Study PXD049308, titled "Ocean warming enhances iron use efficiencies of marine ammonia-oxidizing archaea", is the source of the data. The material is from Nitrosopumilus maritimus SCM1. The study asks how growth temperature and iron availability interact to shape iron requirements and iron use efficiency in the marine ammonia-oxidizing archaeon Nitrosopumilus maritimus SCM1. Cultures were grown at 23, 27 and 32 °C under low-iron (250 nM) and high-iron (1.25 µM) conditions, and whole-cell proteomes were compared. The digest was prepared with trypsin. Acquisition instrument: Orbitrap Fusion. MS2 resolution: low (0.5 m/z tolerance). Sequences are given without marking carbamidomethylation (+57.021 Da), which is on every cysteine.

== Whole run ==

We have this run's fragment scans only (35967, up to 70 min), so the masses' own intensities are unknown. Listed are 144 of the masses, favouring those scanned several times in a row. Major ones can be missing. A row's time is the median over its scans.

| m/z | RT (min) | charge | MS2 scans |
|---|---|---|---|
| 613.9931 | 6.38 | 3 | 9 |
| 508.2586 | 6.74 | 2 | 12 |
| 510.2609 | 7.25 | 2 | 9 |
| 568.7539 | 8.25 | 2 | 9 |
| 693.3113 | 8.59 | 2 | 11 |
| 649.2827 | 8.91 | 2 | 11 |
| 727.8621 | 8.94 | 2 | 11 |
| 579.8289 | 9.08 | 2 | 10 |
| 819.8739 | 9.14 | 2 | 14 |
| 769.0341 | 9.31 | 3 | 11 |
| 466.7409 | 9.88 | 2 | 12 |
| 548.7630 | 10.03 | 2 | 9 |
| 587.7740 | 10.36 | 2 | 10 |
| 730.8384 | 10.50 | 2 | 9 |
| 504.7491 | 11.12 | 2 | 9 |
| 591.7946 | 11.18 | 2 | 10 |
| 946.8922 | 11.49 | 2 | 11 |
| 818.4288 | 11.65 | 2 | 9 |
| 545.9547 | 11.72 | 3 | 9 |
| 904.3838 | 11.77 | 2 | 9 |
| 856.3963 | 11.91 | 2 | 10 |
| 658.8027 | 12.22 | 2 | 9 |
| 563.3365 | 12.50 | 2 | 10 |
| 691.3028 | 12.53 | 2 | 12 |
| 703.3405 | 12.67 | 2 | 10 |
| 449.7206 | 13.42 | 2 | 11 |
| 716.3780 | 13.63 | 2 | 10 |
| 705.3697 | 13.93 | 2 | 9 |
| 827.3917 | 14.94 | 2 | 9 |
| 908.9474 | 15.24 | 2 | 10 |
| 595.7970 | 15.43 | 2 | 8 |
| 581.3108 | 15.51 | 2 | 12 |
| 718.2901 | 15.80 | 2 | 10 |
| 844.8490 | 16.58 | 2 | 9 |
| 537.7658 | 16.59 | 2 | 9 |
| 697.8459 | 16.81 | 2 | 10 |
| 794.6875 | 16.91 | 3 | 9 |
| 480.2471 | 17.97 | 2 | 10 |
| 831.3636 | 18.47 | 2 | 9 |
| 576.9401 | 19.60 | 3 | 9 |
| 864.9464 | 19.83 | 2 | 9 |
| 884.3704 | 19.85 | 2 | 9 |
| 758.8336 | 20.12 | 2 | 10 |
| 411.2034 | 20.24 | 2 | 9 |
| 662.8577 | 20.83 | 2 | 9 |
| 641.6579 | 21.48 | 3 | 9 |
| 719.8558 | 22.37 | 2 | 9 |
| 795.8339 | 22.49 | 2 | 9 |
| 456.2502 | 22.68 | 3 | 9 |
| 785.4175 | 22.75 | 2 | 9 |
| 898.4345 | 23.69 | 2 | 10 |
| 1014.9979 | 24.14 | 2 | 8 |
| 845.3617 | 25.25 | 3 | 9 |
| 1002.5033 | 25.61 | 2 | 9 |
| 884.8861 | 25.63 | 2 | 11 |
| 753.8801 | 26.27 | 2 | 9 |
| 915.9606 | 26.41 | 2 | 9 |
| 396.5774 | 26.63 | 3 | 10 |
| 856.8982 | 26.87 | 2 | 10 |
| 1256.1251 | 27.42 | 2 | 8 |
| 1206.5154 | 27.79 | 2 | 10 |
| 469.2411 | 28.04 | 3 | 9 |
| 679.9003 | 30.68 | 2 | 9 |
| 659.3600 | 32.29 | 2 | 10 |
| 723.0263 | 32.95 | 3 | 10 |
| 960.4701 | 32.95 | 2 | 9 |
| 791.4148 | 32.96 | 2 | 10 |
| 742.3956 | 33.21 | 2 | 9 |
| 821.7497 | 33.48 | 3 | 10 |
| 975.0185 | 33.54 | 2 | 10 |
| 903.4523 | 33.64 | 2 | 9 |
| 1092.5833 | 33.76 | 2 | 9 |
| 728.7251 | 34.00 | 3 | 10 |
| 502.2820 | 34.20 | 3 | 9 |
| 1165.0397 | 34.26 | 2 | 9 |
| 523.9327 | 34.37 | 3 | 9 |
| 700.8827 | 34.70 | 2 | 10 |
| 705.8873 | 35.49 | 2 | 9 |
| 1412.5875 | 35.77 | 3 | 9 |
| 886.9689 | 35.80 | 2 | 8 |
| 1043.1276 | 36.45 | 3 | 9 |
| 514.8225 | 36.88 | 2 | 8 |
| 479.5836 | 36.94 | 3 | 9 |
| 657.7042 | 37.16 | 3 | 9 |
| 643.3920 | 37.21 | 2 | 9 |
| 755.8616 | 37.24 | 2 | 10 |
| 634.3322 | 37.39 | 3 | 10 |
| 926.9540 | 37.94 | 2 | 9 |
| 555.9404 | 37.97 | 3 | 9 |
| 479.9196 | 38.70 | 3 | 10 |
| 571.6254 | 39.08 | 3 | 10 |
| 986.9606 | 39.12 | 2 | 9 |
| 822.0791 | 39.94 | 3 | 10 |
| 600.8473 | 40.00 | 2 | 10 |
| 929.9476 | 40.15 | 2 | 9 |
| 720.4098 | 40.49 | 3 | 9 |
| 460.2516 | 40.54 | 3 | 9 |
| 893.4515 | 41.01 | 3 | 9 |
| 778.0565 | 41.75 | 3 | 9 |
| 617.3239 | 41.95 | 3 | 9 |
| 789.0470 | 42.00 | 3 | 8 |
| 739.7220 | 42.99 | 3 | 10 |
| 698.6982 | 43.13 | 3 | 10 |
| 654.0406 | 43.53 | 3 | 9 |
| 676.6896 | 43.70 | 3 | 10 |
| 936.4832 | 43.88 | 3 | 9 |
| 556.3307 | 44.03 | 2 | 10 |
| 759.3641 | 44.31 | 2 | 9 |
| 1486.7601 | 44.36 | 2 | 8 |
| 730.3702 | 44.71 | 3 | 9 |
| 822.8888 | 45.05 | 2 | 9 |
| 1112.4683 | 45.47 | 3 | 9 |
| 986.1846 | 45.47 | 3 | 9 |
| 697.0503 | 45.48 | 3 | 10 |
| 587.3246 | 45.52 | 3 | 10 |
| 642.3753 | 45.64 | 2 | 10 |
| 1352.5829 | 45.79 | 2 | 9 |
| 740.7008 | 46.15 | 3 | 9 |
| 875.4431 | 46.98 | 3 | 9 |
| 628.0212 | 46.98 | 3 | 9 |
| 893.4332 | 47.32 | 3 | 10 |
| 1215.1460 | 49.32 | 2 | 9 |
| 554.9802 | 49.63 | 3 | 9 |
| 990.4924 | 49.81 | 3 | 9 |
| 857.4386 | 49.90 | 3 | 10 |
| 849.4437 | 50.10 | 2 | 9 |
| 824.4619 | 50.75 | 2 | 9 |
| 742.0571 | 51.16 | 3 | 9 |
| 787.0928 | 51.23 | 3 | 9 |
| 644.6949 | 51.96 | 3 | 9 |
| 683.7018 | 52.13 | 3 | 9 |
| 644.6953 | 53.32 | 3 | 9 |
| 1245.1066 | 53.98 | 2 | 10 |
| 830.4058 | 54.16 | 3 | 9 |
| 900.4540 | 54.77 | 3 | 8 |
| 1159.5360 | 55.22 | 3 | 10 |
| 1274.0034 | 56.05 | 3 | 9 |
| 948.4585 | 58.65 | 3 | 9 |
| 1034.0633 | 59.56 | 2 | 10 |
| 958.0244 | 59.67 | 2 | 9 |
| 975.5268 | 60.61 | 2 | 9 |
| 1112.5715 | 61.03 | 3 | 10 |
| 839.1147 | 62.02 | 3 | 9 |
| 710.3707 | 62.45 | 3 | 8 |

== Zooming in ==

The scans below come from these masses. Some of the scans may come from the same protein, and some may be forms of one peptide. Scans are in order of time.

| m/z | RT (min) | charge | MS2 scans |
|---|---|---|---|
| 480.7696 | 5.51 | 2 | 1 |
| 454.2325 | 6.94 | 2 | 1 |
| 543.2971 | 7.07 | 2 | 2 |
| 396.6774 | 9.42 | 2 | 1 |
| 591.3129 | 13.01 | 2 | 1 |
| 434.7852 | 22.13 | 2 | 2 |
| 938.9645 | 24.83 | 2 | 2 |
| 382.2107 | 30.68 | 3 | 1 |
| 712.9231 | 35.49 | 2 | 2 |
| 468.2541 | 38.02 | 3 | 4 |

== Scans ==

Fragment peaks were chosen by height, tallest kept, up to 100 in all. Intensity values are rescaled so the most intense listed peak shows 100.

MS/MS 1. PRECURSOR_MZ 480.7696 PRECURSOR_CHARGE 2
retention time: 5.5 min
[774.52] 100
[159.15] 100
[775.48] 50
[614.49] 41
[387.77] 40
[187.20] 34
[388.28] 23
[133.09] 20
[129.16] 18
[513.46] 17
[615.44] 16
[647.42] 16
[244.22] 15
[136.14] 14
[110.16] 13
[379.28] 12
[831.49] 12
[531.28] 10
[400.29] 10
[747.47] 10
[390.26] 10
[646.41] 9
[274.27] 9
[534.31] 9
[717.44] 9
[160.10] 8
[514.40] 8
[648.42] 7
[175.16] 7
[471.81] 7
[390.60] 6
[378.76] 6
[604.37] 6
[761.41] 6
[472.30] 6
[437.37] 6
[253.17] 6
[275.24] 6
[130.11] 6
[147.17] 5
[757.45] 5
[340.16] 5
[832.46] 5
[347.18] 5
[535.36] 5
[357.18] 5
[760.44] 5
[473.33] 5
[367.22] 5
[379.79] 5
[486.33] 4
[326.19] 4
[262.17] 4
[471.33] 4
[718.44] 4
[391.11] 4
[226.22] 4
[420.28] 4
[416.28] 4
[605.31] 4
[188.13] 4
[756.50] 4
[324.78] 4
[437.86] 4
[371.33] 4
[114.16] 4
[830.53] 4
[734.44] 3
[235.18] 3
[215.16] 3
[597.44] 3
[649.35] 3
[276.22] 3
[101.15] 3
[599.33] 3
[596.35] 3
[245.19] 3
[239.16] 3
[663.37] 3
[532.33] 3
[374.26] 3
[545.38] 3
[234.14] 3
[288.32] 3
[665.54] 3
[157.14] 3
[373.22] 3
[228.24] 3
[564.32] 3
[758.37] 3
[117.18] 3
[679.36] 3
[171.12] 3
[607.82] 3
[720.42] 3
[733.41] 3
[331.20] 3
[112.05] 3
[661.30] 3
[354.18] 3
Peak assignments: y1+ +K at 147.17; y2+ +P at 244.22; y3+ +R at 400.29; y4+ +L at 513.46; y5+ +T at 614.49; y6+ +C at 774.52; y6++ at 387.77; b2+ +SV at 187.20; b3+ +C at 347.18; b6+ +TLR at 717.44; y1-H2O+ at 129.16; y2-H2O+ at 226.22; y5-NH3+ at 597.44; y6-H2O+ at 756.50; y6-NH3+ at 757.45; a2+ at 159.15; y4+ iso1 at 514.40; y5+ iso1 at 615.44; b6+ iso1 at 718.44; y6-NH3+ iso1 at 758.37; y6+ iso1 at 775.48
Likeliest peptide: SVCTLRPK
Estimated probability: 0.99

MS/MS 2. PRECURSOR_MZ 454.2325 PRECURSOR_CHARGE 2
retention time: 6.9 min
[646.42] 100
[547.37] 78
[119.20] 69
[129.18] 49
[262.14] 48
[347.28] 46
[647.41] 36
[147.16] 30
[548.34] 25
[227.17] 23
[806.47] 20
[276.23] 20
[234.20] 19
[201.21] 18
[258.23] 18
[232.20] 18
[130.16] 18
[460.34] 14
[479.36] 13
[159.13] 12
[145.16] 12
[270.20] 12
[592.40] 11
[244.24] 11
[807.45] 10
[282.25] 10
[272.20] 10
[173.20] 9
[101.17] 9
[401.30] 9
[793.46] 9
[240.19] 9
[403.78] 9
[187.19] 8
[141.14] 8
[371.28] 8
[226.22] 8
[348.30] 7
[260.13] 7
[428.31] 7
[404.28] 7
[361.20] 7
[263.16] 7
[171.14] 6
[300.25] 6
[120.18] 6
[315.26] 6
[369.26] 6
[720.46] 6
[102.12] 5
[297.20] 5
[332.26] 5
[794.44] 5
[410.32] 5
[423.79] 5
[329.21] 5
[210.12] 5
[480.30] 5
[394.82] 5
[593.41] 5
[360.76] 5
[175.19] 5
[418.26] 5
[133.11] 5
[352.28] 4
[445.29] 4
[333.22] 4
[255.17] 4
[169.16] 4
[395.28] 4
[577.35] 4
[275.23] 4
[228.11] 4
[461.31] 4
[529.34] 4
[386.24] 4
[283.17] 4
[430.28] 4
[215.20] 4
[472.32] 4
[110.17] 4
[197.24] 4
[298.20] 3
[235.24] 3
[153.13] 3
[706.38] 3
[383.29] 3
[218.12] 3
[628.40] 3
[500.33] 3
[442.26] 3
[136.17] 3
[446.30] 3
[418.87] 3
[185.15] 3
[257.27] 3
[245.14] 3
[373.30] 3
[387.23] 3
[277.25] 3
Peak assignments: y1+ +K at 147.16; y2+ +E at 276.23; y3+ +A at 347.28; y4+ +I at 460.34; y5+ +S at 547.37; y6+ +V at 646.42; y7+ +C at 806.47; y7++ at 403.78; b2+ +TC at 262.14; b3+ +V at 361.20; y1-H2O+ at 129.18; y2-H2O+ at 258.23; y3-H2O+ at 329.21; y5-H2O+ at 529.34; y6-H2O+ at 628.40; b2-H2O+ at 244.24; b4-H2O+ at 430.28; a2+ at 234.20; y4+ iso1 at 461.31; y5+ iso1 at 548.34; y6+ iso1 at 647.41; y7+ iso1 at 807.45
Likeliest peptide: TCVSIAEK
Estimated probability: 0.99

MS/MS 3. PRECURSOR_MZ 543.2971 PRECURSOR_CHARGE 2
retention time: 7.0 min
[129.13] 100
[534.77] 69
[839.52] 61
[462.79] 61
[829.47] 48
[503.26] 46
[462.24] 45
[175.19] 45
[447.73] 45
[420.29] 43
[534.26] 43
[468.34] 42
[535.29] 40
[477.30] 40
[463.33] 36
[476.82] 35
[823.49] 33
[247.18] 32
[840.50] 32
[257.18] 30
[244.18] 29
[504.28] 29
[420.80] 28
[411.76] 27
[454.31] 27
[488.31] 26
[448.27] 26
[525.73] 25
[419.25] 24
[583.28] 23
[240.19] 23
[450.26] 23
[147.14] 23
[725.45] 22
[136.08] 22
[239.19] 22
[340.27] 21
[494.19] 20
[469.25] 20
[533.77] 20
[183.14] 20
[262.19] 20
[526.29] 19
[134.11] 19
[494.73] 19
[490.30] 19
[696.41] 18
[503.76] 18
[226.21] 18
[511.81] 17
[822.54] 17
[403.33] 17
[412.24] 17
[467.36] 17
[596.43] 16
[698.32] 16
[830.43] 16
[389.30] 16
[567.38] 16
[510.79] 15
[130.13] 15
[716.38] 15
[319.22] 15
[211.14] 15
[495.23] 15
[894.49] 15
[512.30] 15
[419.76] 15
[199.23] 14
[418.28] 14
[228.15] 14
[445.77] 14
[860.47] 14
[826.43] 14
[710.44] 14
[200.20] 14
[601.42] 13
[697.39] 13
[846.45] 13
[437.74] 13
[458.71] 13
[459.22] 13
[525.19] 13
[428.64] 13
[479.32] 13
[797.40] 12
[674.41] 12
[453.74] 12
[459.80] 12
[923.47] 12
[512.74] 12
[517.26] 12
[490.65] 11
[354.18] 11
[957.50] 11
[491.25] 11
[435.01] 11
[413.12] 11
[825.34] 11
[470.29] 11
Peak assignments: y1+ +D at 134.11; y2+ +L at 247.18; y4+ +EN at 490.30; y7+ +PLE at 829.47; y8+ +K at 957.50; b2+ +KK at 257.18; b3+ +P at 354.18; b4+ +L at 467.36; b5+ +E at 596.43; b6+ +E at 725.45; b7+ +N at 839.52; b7++ at 420.29; b8++ +L at 476.82; b2-H2O+ at 239.19; b2-NH3+ at 240.19; precursor-H2O++ at 534.77; y7+ iso1 at 830.43; b7+ iso1 at 840.50
Likeliest peptide: KKPLEENLD
Estimated probability: 0.99

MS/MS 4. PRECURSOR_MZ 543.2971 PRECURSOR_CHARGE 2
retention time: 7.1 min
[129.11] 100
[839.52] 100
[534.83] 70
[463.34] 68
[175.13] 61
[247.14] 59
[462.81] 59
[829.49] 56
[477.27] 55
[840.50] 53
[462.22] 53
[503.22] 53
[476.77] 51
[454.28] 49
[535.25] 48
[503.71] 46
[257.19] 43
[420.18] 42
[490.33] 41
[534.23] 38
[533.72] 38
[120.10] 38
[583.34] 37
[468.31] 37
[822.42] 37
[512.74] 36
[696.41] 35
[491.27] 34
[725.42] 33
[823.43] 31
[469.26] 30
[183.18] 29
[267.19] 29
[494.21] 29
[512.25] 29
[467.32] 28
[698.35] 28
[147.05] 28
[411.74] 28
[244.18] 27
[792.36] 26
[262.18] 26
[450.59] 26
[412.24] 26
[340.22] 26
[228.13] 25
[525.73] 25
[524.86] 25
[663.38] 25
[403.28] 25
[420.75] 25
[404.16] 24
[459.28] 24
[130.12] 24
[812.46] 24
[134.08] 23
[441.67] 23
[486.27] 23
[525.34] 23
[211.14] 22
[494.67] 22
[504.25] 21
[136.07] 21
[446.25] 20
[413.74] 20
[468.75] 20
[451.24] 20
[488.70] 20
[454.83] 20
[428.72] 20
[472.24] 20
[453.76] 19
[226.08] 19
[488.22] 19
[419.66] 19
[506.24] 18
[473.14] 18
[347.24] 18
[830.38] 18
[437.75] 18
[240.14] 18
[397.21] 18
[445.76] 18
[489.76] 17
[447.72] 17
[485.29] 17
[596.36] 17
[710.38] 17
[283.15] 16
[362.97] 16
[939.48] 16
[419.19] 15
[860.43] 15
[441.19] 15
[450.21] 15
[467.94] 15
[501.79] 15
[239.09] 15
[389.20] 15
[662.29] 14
The same precursor as scan 3 and at about the same time. Recurring here: that scan's b4+, b5+, b6+, b7+, y1+, y2+, y4+ and y7+.
Peak assignments: y1+ +D at 134.08; y2+ +L at 247.14; y4+ +EN at 490.33; y7+ +PLE at 829.49; b2+ +KK at 257.19; b4+ +PL at 467.32; b5+ +E at 596.36; b6+ +E at 725.42; b7+ +N at 839.52; y4-H2O+ at 472.24; y7-NH3+ at 812.46; y8-H2O+ at 939.48; b2-NH3+ at 240.14; precursor-H2O++ at 534.23; y7+ iso1 at 830.38; b7+ iso1 at 840.50
Likeliest peptide: KKPLEENLD
Estimated probability: 0.99

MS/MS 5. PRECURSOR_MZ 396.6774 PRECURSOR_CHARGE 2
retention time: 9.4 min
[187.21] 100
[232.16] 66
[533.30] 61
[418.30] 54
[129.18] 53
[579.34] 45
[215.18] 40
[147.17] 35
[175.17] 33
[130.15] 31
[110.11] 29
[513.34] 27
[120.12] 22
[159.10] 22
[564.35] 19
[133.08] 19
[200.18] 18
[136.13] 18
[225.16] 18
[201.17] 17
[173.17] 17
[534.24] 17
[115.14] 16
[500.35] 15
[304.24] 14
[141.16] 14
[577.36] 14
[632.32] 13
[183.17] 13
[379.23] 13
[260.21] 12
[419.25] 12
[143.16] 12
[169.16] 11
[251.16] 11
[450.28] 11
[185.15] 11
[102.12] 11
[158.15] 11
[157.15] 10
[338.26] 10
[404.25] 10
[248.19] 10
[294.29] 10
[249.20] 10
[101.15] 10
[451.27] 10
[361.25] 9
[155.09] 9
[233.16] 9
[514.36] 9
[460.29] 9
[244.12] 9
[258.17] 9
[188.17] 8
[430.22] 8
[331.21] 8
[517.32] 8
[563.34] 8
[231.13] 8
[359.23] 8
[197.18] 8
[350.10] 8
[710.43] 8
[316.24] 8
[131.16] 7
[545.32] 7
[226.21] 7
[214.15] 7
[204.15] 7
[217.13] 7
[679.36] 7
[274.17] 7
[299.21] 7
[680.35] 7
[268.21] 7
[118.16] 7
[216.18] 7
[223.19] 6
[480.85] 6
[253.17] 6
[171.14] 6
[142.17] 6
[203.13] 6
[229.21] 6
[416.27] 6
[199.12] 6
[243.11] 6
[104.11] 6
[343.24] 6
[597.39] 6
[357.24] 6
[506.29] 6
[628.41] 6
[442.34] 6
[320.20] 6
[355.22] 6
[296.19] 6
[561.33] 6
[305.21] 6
Peak assignments: no assignments
Likeliest peptide: none found

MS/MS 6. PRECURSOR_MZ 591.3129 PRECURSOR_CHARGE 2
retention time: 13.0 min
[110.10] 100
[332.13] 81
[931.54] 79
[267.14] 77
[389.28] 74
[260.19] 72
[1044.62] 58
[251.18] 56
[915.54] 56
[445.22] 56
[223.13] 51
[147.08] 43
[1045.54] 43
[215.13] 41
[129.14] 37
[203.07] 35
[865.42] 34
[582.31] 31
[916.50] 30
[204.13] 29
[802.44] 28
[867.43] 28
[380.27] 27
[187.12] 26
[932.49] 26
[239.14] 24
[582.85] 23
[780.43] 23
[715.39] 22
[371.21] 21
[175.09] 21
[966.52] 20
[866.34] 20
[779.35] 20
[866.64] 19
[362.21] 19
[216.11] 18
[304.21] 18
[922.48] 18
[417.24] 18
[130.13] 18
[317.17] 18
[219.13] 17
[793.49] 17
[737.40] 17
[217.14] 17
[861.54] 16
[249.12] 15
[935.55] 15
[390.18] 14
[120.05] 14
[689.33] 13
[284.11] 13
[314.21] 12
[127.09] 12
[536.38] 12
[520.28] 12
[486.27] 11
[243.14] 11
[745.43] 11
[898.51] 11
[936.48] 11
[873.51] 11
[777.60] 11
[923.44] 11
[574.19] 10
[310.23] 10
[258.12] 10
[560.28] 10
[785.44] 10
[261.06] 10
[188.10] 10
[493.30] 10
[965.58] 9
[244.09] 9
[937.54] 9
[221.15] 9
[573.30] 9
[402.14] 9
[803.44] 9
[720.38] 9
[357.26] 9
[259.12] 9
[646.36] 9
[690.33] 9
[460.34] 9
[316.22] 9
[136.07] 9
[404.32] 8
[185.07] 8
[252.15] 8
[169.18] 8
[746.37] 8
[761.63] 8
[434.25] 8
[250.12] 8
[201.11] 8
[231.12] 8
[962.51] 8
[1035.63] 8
Peak assignments: y1+ +K at 147.08; y2+ +G at 204.13; y3+ +L at 317.17; y5+ +GA at 445.22; y5++ at 223.13; y6+ +D at 560.28; y7+ +E at 689.33; y8+ +I at 802.44; y9+ +I at 915.54; y10+ +E at 1044.62; b2+ +HE at 267.14; b3+ +I at 380.27; b4+ +I at 493.30; b6+ +ED at 737.40; b8+ +GA at 865.42; b10+ +LG at 1035.63; y1-H2O+ at 129.14; y2-NH3+ at 187.12; y4-NH3+ at 371.21; y8-NH3+ at 785.44; y9-NH3+ at 898.51; b2-H2O+ at 249.12; b3-H2O+ at 362.21; a2+ at 239.14; precursor-H2O++ at 582.31; y8+ iso1 at 803.44; b8+ iso1 at 866.34; y9+ iso1 at 916.50; y10+ iso1 at 1045.54
Likeliest peptide: HEIIEDGALGK
Estimated probability: 0.99

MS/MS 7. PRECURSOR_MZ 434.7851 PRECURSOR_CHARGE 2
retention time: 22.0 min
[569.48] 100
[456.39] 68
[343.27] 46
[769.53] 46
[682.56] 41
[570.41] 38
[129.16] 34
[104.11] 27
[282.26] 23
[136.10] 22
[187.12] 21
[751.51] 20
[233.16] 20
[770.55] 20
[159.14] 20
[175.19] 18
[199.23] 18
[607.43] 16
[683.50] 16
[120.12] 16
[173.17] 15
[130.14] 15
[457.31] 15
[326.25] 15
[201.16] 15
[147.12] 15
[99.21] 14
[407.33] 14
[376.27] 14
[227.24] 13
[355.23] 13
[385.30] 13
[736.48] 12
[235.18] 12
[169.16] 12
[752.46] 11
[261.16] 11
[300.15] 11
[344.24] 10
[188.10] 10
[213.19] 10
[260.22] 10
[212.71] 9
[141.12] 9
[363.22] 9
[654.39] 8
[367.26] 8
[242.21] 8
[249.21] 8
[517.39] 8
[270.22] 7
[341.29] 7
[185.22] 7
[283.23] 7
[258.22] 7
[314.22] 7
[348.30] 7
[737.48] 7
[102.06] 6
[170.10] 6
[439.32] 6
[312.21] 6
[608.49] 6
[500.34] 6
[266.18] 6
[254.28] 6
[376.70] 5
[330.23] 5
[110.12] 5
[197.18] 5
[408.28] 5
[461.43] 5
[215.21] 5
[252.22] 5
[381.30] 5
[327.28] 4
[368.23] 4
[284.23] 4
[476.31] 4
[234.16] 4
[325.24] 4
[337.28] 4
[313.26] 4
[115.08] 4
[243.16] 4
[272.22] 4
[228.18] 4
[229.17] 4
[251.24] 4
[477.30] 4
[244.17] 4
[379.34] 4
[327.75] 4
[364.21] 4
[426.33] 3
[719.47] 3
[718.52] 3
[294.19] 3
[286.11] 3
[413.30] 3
Peak assignments: y1+ +R at 175.19; y3+ +PA at 343.27; y4+ +L at 456.39; y5+ +I at 569.48; y6+ +I at 682.56; y7+ +S at 769.53; b2+ +VS at 187.12; b3+ +I at 300.15; b4+ +I at 413.30; y3-H2O+ at 325.24; y3-NH3+ at 326.25; y4-NH3+ at 439.32; y7-H2O+ at 751.51; b2-H2O+ at 169.16; b3-H2O+ at 282.26; a2+ at 159.14; a3+ at 272.22; y7++ or a4+ at 385.30; y4+ iso1 at 457.31; y5+ iso1 at 570.41; y6+ iso1 at 683.50; y7-H2O+ iso1 at 752.46; y7+ iso1 at 770.55
Likeliest peptide: VSIILPAR
Estimated probability: 0.99

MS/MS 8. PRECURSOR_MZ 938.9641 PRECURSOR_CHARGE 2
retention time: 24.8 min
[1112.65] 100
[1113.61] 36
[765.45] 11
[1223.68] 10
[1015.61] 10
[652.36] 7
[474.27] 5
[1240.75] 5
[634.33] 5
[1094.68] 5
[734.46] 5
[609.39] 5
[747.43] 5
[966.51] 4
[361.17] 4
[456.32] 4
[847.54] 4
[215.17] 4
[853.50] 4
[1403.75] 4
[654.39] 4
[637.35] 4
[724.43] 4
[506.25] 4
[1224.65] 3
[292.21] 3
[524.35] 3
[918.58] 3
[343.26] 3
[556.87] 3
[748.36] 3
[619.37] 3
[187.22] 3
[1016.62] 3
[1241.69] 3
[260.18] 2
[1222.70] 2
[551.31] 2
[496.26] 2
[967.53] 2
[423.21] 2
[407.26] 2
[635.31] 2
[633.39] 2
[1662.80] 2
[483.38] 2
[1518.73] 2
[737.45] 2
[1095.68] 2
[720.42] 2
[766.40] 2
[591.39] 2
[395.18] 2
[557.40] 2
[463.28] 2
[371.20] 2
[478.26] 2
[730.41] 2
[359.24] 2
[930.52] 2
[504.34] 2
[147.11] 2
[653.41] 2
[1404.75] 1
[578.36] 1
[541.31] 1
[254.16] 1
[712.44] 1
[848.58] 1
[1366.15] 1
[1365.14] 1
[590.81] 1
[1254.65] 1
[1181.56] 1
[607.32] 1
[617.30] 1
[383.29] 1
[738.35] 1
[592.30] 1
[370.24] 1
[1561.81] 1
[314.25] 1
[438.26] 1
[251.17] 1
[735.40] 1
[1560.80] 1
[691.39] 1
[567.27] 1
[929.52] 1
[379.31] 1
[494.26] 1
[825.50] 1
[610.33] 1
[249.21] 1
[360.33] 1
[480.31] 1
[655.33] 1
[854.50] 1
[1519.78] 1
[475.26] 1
Peak assignments: y2+ +IK at 260.18; y5+ +EDE at 633.39; y6+ +T at 734.46; y7+ +L at 847.54; y8+ +A at 918.58; y9+ +P at 1015.61; y10+ +P at 1112.65; y10++ at 556.87; y11+ +Q at 1240.75; y12+ +Y at 1403.75; y13+ +D at 1518.73; y15+ +GS at 1662.80; b2+ +IT at 215.17; b5+ +GSD at 474.27; b6+ +Y at 637.35; b7+ +Q at 765.45; y10-H2O+ at 1094.68; y11-H2O+ at 1222.70; y11-NH3+ at 1223.68; b5-H2O+ at 456.32; b6-H2O+ at 619.37; b7-H2O+ at 747.43; a2+ at 187.22; a6+ at 609.39; b5+ iso1 at 475.26; y6+ iso1 at 735.40; b7+ iso1 at 766.40; y7+ iso1 at 848.58; y9+ iso1 at 1016.62; y10+ iso1 at 1113.61; y11-NH3+ iso1 at 1224.65; y11+ iso1 at 1241.69; y12+ iso1 at 1404.75; y13+ iso1 at 1519.78
Likeliest peptide: ITGSDYQPPALTEDEIK
Estimated probability: 0.99

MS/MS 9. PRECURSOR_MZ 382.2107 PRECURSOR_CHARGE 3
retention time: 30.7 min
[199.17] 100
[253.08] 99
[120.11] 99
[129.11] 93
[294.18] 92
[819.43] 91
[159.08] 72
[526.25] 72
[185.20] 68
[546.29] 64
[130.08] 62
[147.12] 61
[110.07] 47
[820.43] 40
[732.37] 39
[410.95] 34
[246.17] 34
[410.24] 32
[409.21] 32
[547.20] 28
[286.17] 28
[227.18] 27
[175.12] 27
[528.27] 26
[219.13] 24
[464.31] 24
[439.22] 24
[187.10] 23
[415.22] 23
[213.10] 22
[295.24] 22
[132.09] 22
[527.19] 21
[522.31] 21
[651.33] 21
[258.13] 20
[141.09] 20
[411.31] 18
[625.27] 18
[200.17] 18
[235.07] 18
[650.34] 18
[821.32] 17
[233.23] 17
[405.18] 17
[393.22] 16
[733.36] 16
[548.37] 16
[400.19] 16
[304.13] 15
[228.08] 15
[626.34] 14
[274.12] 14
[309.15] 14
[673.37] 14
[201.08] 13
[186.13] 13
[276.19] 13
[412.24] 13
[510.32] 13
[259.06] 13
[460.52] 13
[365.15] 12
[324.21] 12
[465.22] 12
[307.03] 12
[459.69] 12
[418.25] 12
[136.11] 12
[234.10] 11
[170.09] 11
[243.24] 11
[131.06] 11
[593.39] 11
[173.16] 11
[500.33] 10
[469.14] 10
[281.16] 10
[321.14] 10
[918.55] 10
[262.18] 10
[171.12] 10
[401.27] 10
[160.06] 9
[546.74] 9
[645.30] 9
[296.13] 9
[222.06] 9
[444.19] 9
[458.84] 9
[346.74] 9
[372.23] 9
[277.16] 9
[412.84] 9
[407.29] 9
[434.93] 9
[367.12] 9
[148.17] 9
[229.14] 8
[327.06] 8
Peak assignments: y1+ +K at 147.12; y2+ +F at 294.18; y3+ +D at 409.21; y4+ +H at 546.29; y5+ +W at 732.37; y6+ +S at 819.43; y6++ at 410.24; y7+ +V at 918.55; y7++ at 459.69; b2+ +LL at 227.18; y1-H2O+ at 129.11; y2-H2O+ at 276.19; a2+ at 199.17; imm(H) at 110.07; imm(F) at 120.11; imm(W) at 159.08; y5+ iso1 at 733.36; y6+ iso1 at 820.43
Likeliest peptide: LLVSWHDFK
Estimated probability: 0.99

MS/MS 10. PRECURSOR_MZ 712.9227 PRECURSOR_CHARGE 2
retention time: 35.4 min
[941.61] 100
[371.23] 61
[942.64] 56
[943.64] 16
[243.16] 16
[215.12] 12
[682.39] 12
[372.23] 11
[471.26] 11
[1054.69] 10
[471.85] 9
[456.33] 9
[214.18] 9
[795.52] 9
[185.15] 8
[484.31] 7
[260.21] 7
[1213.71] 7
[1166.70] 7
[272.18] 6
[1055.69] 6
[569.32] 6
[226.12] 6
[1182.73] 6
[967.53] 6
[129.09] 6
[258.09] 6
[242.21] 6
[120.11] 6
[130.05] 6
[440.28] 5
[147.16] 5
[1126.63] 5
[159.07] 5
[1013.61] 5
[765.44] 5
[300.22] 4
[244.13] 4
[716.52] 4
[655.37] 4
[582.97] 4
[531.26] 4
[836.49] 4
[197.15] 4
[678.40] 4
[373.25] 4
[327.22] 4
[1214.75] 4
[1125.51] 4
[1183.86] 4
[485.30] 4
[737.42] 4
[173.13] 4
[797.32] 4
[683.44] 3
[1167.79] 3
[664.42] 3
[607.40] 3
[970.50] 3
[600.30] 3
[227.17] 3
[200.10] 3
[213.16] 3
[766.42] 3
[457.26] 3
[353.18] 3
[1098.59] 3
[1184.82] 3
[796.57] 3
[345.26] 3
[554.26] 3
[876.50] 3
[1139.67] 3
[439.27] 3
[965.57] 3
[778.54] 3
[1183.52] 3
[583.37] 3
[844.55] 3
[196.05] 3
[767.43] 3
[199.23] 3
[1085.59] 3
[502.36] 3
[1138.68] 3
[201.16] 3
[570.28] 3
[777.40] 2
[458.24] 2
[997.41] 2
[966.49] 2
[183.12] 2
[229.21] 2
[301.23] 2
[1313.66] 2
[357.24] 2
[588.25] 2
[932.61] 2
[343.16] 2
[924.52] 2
Peak assignments: y1+ +K at 147.16; y2+ +I at 260.21; y4+ +EL at 502.36; y6+ +TL at 716.52; y7+ +Q at 844.55; y8+ +P at 941.61; y8++ at 471.26; y9+ +I at 1054.69; y10+ +Q at 1182.73; b2+ +IE at 243.16; b3+ +Q at 371.23; y1-H2O+ at 129.09; y2-H2O+ at 242.21; y8-NH3+ at 924.52; b3-H2O+ at 353.18; a2+ at 215.12; a3+ at 343.16; a4+ at 456.33; b3+ iso1 at 372.23; y8+ iso1 at 942.64; y9+ iso1 at 1055.69
Likeliest peptide: IEQIPQTLELIK
Estimated probability: 0.99

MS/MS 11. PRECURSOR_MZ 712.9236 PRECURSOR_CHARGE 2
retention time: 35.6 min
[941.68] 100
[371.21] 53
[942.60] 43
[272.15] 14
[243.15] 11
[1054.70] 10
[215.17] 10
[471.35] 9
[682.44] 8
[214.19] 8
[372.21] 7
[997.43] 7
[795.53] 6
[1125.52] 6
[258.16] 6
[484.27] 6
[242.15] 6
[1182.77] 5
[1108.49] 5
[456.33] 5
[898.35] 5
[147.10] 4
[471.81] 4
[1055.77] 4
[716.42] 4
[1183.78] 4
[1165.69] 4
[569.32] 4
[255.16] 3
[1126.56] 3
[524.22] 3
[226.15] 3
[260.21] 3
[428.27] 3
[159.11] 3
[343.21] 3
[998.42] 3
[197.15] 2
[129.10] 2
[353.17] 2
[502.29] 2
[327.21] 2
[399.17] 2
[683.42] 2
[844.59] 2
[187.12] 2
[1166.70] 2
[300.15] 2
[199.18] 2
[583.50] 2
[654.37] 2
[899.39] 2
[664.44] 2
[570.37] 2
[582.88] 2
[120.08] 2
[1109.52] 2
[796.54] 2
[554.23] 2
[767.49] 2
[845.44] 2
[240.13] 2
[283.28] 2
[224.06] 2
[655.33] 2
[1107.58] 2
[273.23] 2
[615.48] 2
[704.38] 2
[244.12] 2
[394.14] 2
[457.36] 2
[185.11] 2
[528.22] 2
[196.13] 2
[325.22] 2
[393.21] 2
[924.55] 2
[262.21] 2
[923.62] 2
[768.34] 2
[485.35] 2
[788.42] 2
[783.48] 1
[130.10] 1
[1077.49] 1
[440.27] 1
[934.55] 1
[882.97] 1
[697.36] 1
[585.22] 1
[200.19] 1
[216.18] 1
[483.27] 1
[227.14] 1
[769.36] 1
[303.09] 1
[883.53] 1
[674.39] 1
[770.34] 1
The same precursor as scan 10 and at about the same time. The peaks in common include that scan's y2+, y4+, y6+, y7+, y8+, y8++, y9+ and y10+.
Peak assignments: y1+ +K at 147.10; y2+ +I at 260.21; y4+ +EL at 502.29; y6+ +TL at 716.42; y7+ +Q at 844.59; y8+ +P at 941.68; y8++ at 471.35; y9+ +I at 1054.70; y10+ +Q at 1182.77; b2+ +IE at 243.15; b3+ +Q at 371.21; b4+ +I at 484.27; y1-H2O+ at 129.10; y2-H2O+ at 242.15; b2-NH3+ at 226.15; b3-H2O+ at 353.17; a2+ at 215.17; a3+ at 343.21; a4+ at 456.33; b3+ iso1 at 372.21; y8+ iso1 at 942.60; y9+ iso1 at 1055.77; y10+ iso1 at 1183.78
Likeliest peptide: IEQIPQTLELIK
Estimated probability: 0.99

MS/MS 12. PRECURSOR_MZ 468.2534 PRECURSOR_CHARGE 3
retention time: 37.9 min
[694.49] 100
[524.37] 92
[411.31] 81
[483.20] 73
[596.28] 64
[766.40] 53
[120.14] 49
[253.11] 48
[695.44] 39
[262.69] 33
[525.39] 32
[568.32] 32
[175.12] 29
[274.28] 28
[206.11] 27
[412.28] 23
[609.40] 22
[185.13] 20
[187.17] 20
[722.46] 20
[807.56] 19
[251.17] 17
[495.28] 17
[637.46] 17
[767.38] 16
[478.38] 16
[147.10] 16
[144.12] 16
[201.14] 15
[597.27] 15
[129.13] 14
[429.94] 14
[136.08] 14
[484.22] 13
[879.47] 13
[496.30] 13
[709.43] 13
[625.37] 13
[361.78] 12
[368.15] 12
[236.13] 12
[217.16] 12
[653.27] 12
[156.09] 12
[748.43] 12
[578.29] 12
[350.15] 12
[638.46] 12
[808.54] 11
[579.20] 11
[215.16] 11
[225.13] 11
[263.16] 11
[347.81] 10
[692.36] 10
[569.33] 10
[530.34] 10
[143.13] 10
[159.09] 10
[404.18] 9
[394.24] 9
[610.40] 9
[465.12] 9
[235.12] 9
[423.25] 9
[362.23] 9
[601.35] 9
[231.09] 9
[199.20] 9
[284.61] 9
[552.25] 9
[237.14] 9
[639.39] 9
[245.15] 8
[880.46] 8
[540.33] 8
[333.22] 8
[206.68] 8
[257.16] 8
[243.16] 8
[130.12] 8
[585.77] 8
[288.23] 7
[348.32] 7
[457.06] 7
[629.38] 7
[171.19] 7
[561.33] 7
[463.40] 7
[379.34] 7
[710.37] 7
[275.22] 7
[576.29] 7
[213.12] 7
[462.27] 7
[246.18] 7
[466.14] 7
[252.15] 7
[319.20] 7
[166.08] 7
Peak assignments: y1+ +R at 175.12; y2+ +V at 274.28; y3+ +H at 411.31; y4+ +L at 524.37; y4++ at 262.69; y5+ +I at 637.46; y6+ +G at 694.49; y6++ at 347.81; y7+ +L at 807.56; b2+ +DH at 253.11; b3+ +D at 368.15; b4+ +D at 483.20; b5+ +I at 596.28; b6+ +L at 709.43; b7+ +G at 766.40; b8+ +I at 879.47; y2-NH3+ at 257.16; y3-NH3+ at 394.24; b2-H2O+ at 235.12; b3-H2O+ at 350.15; b5-H2O+ at 578.29; a2+ at 225.13; a5+ at 568.32; y3+ iso1 at 412.28; b4+ iso1 at 484.22; y4+ iso1 at 525.39; b5+ iso1 at 597.27; y6+ iso1 at 695.44; b6+ iso1 at 710.37; b7+ iso1 at 767.38; y7+ iso1 at 808.54; b8+ iso1 at 880.46
Likeliest peptide: DHDDILGILHVR
Estimated probability: 0.99

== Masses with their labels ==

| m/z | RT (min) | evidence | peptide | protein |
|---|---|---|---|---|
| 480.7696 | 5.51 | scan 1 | SVCTLRPK | aroD |
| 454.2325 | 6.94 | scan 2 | TCVSIAEK | aroD |
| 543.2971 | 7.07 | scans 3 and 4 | KKPLEENLD | CBS domain containing protein (A9A3H1) |
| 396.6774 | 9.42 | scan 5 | unassigned | - |
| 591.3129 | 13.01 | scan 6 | HEIIEDGALGK | Glycosyl transferase family 2 (A9A362) |
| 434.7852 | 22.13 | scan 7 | VSIILPAR | Glycosyl transferase family 2 (A9A362) |
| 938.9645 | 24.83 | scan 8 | ITGSDYQPPALTEDEIK | CBS domain containing protein (A9A3H1) |
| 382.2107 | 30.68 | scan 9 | LLVSWHDFK | aroD |
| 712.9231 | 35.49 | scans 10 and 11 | IEQIPQTLELIK | aroD |
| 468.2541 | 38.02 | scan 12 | DHDDILGILHVR | CBS domain containing protein (A9A3H1) |

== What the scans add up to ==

- Scans 1, 2, 9, 10 and 11: 4 peptides of 3-dehydroquinate dehydratase (aroD, A9A234). These scans cover residues 5-12, 40-51, 57-64 and 116-124 of its 223 residues.
- Scans 3, 4, 8 and 12: 3 peptides of CBS domain containing protein (Nmar_1007, A9A3H1). These scans cover residues 153-169, 240-251 and 414-422 of its 422 residues.
- Scans 6 and 7: 2 peptides of Glycosyl transferase family 2 (Nmar_0595, A9A362). These scans cover residues 53-60 and 234-244 of its 402 residues.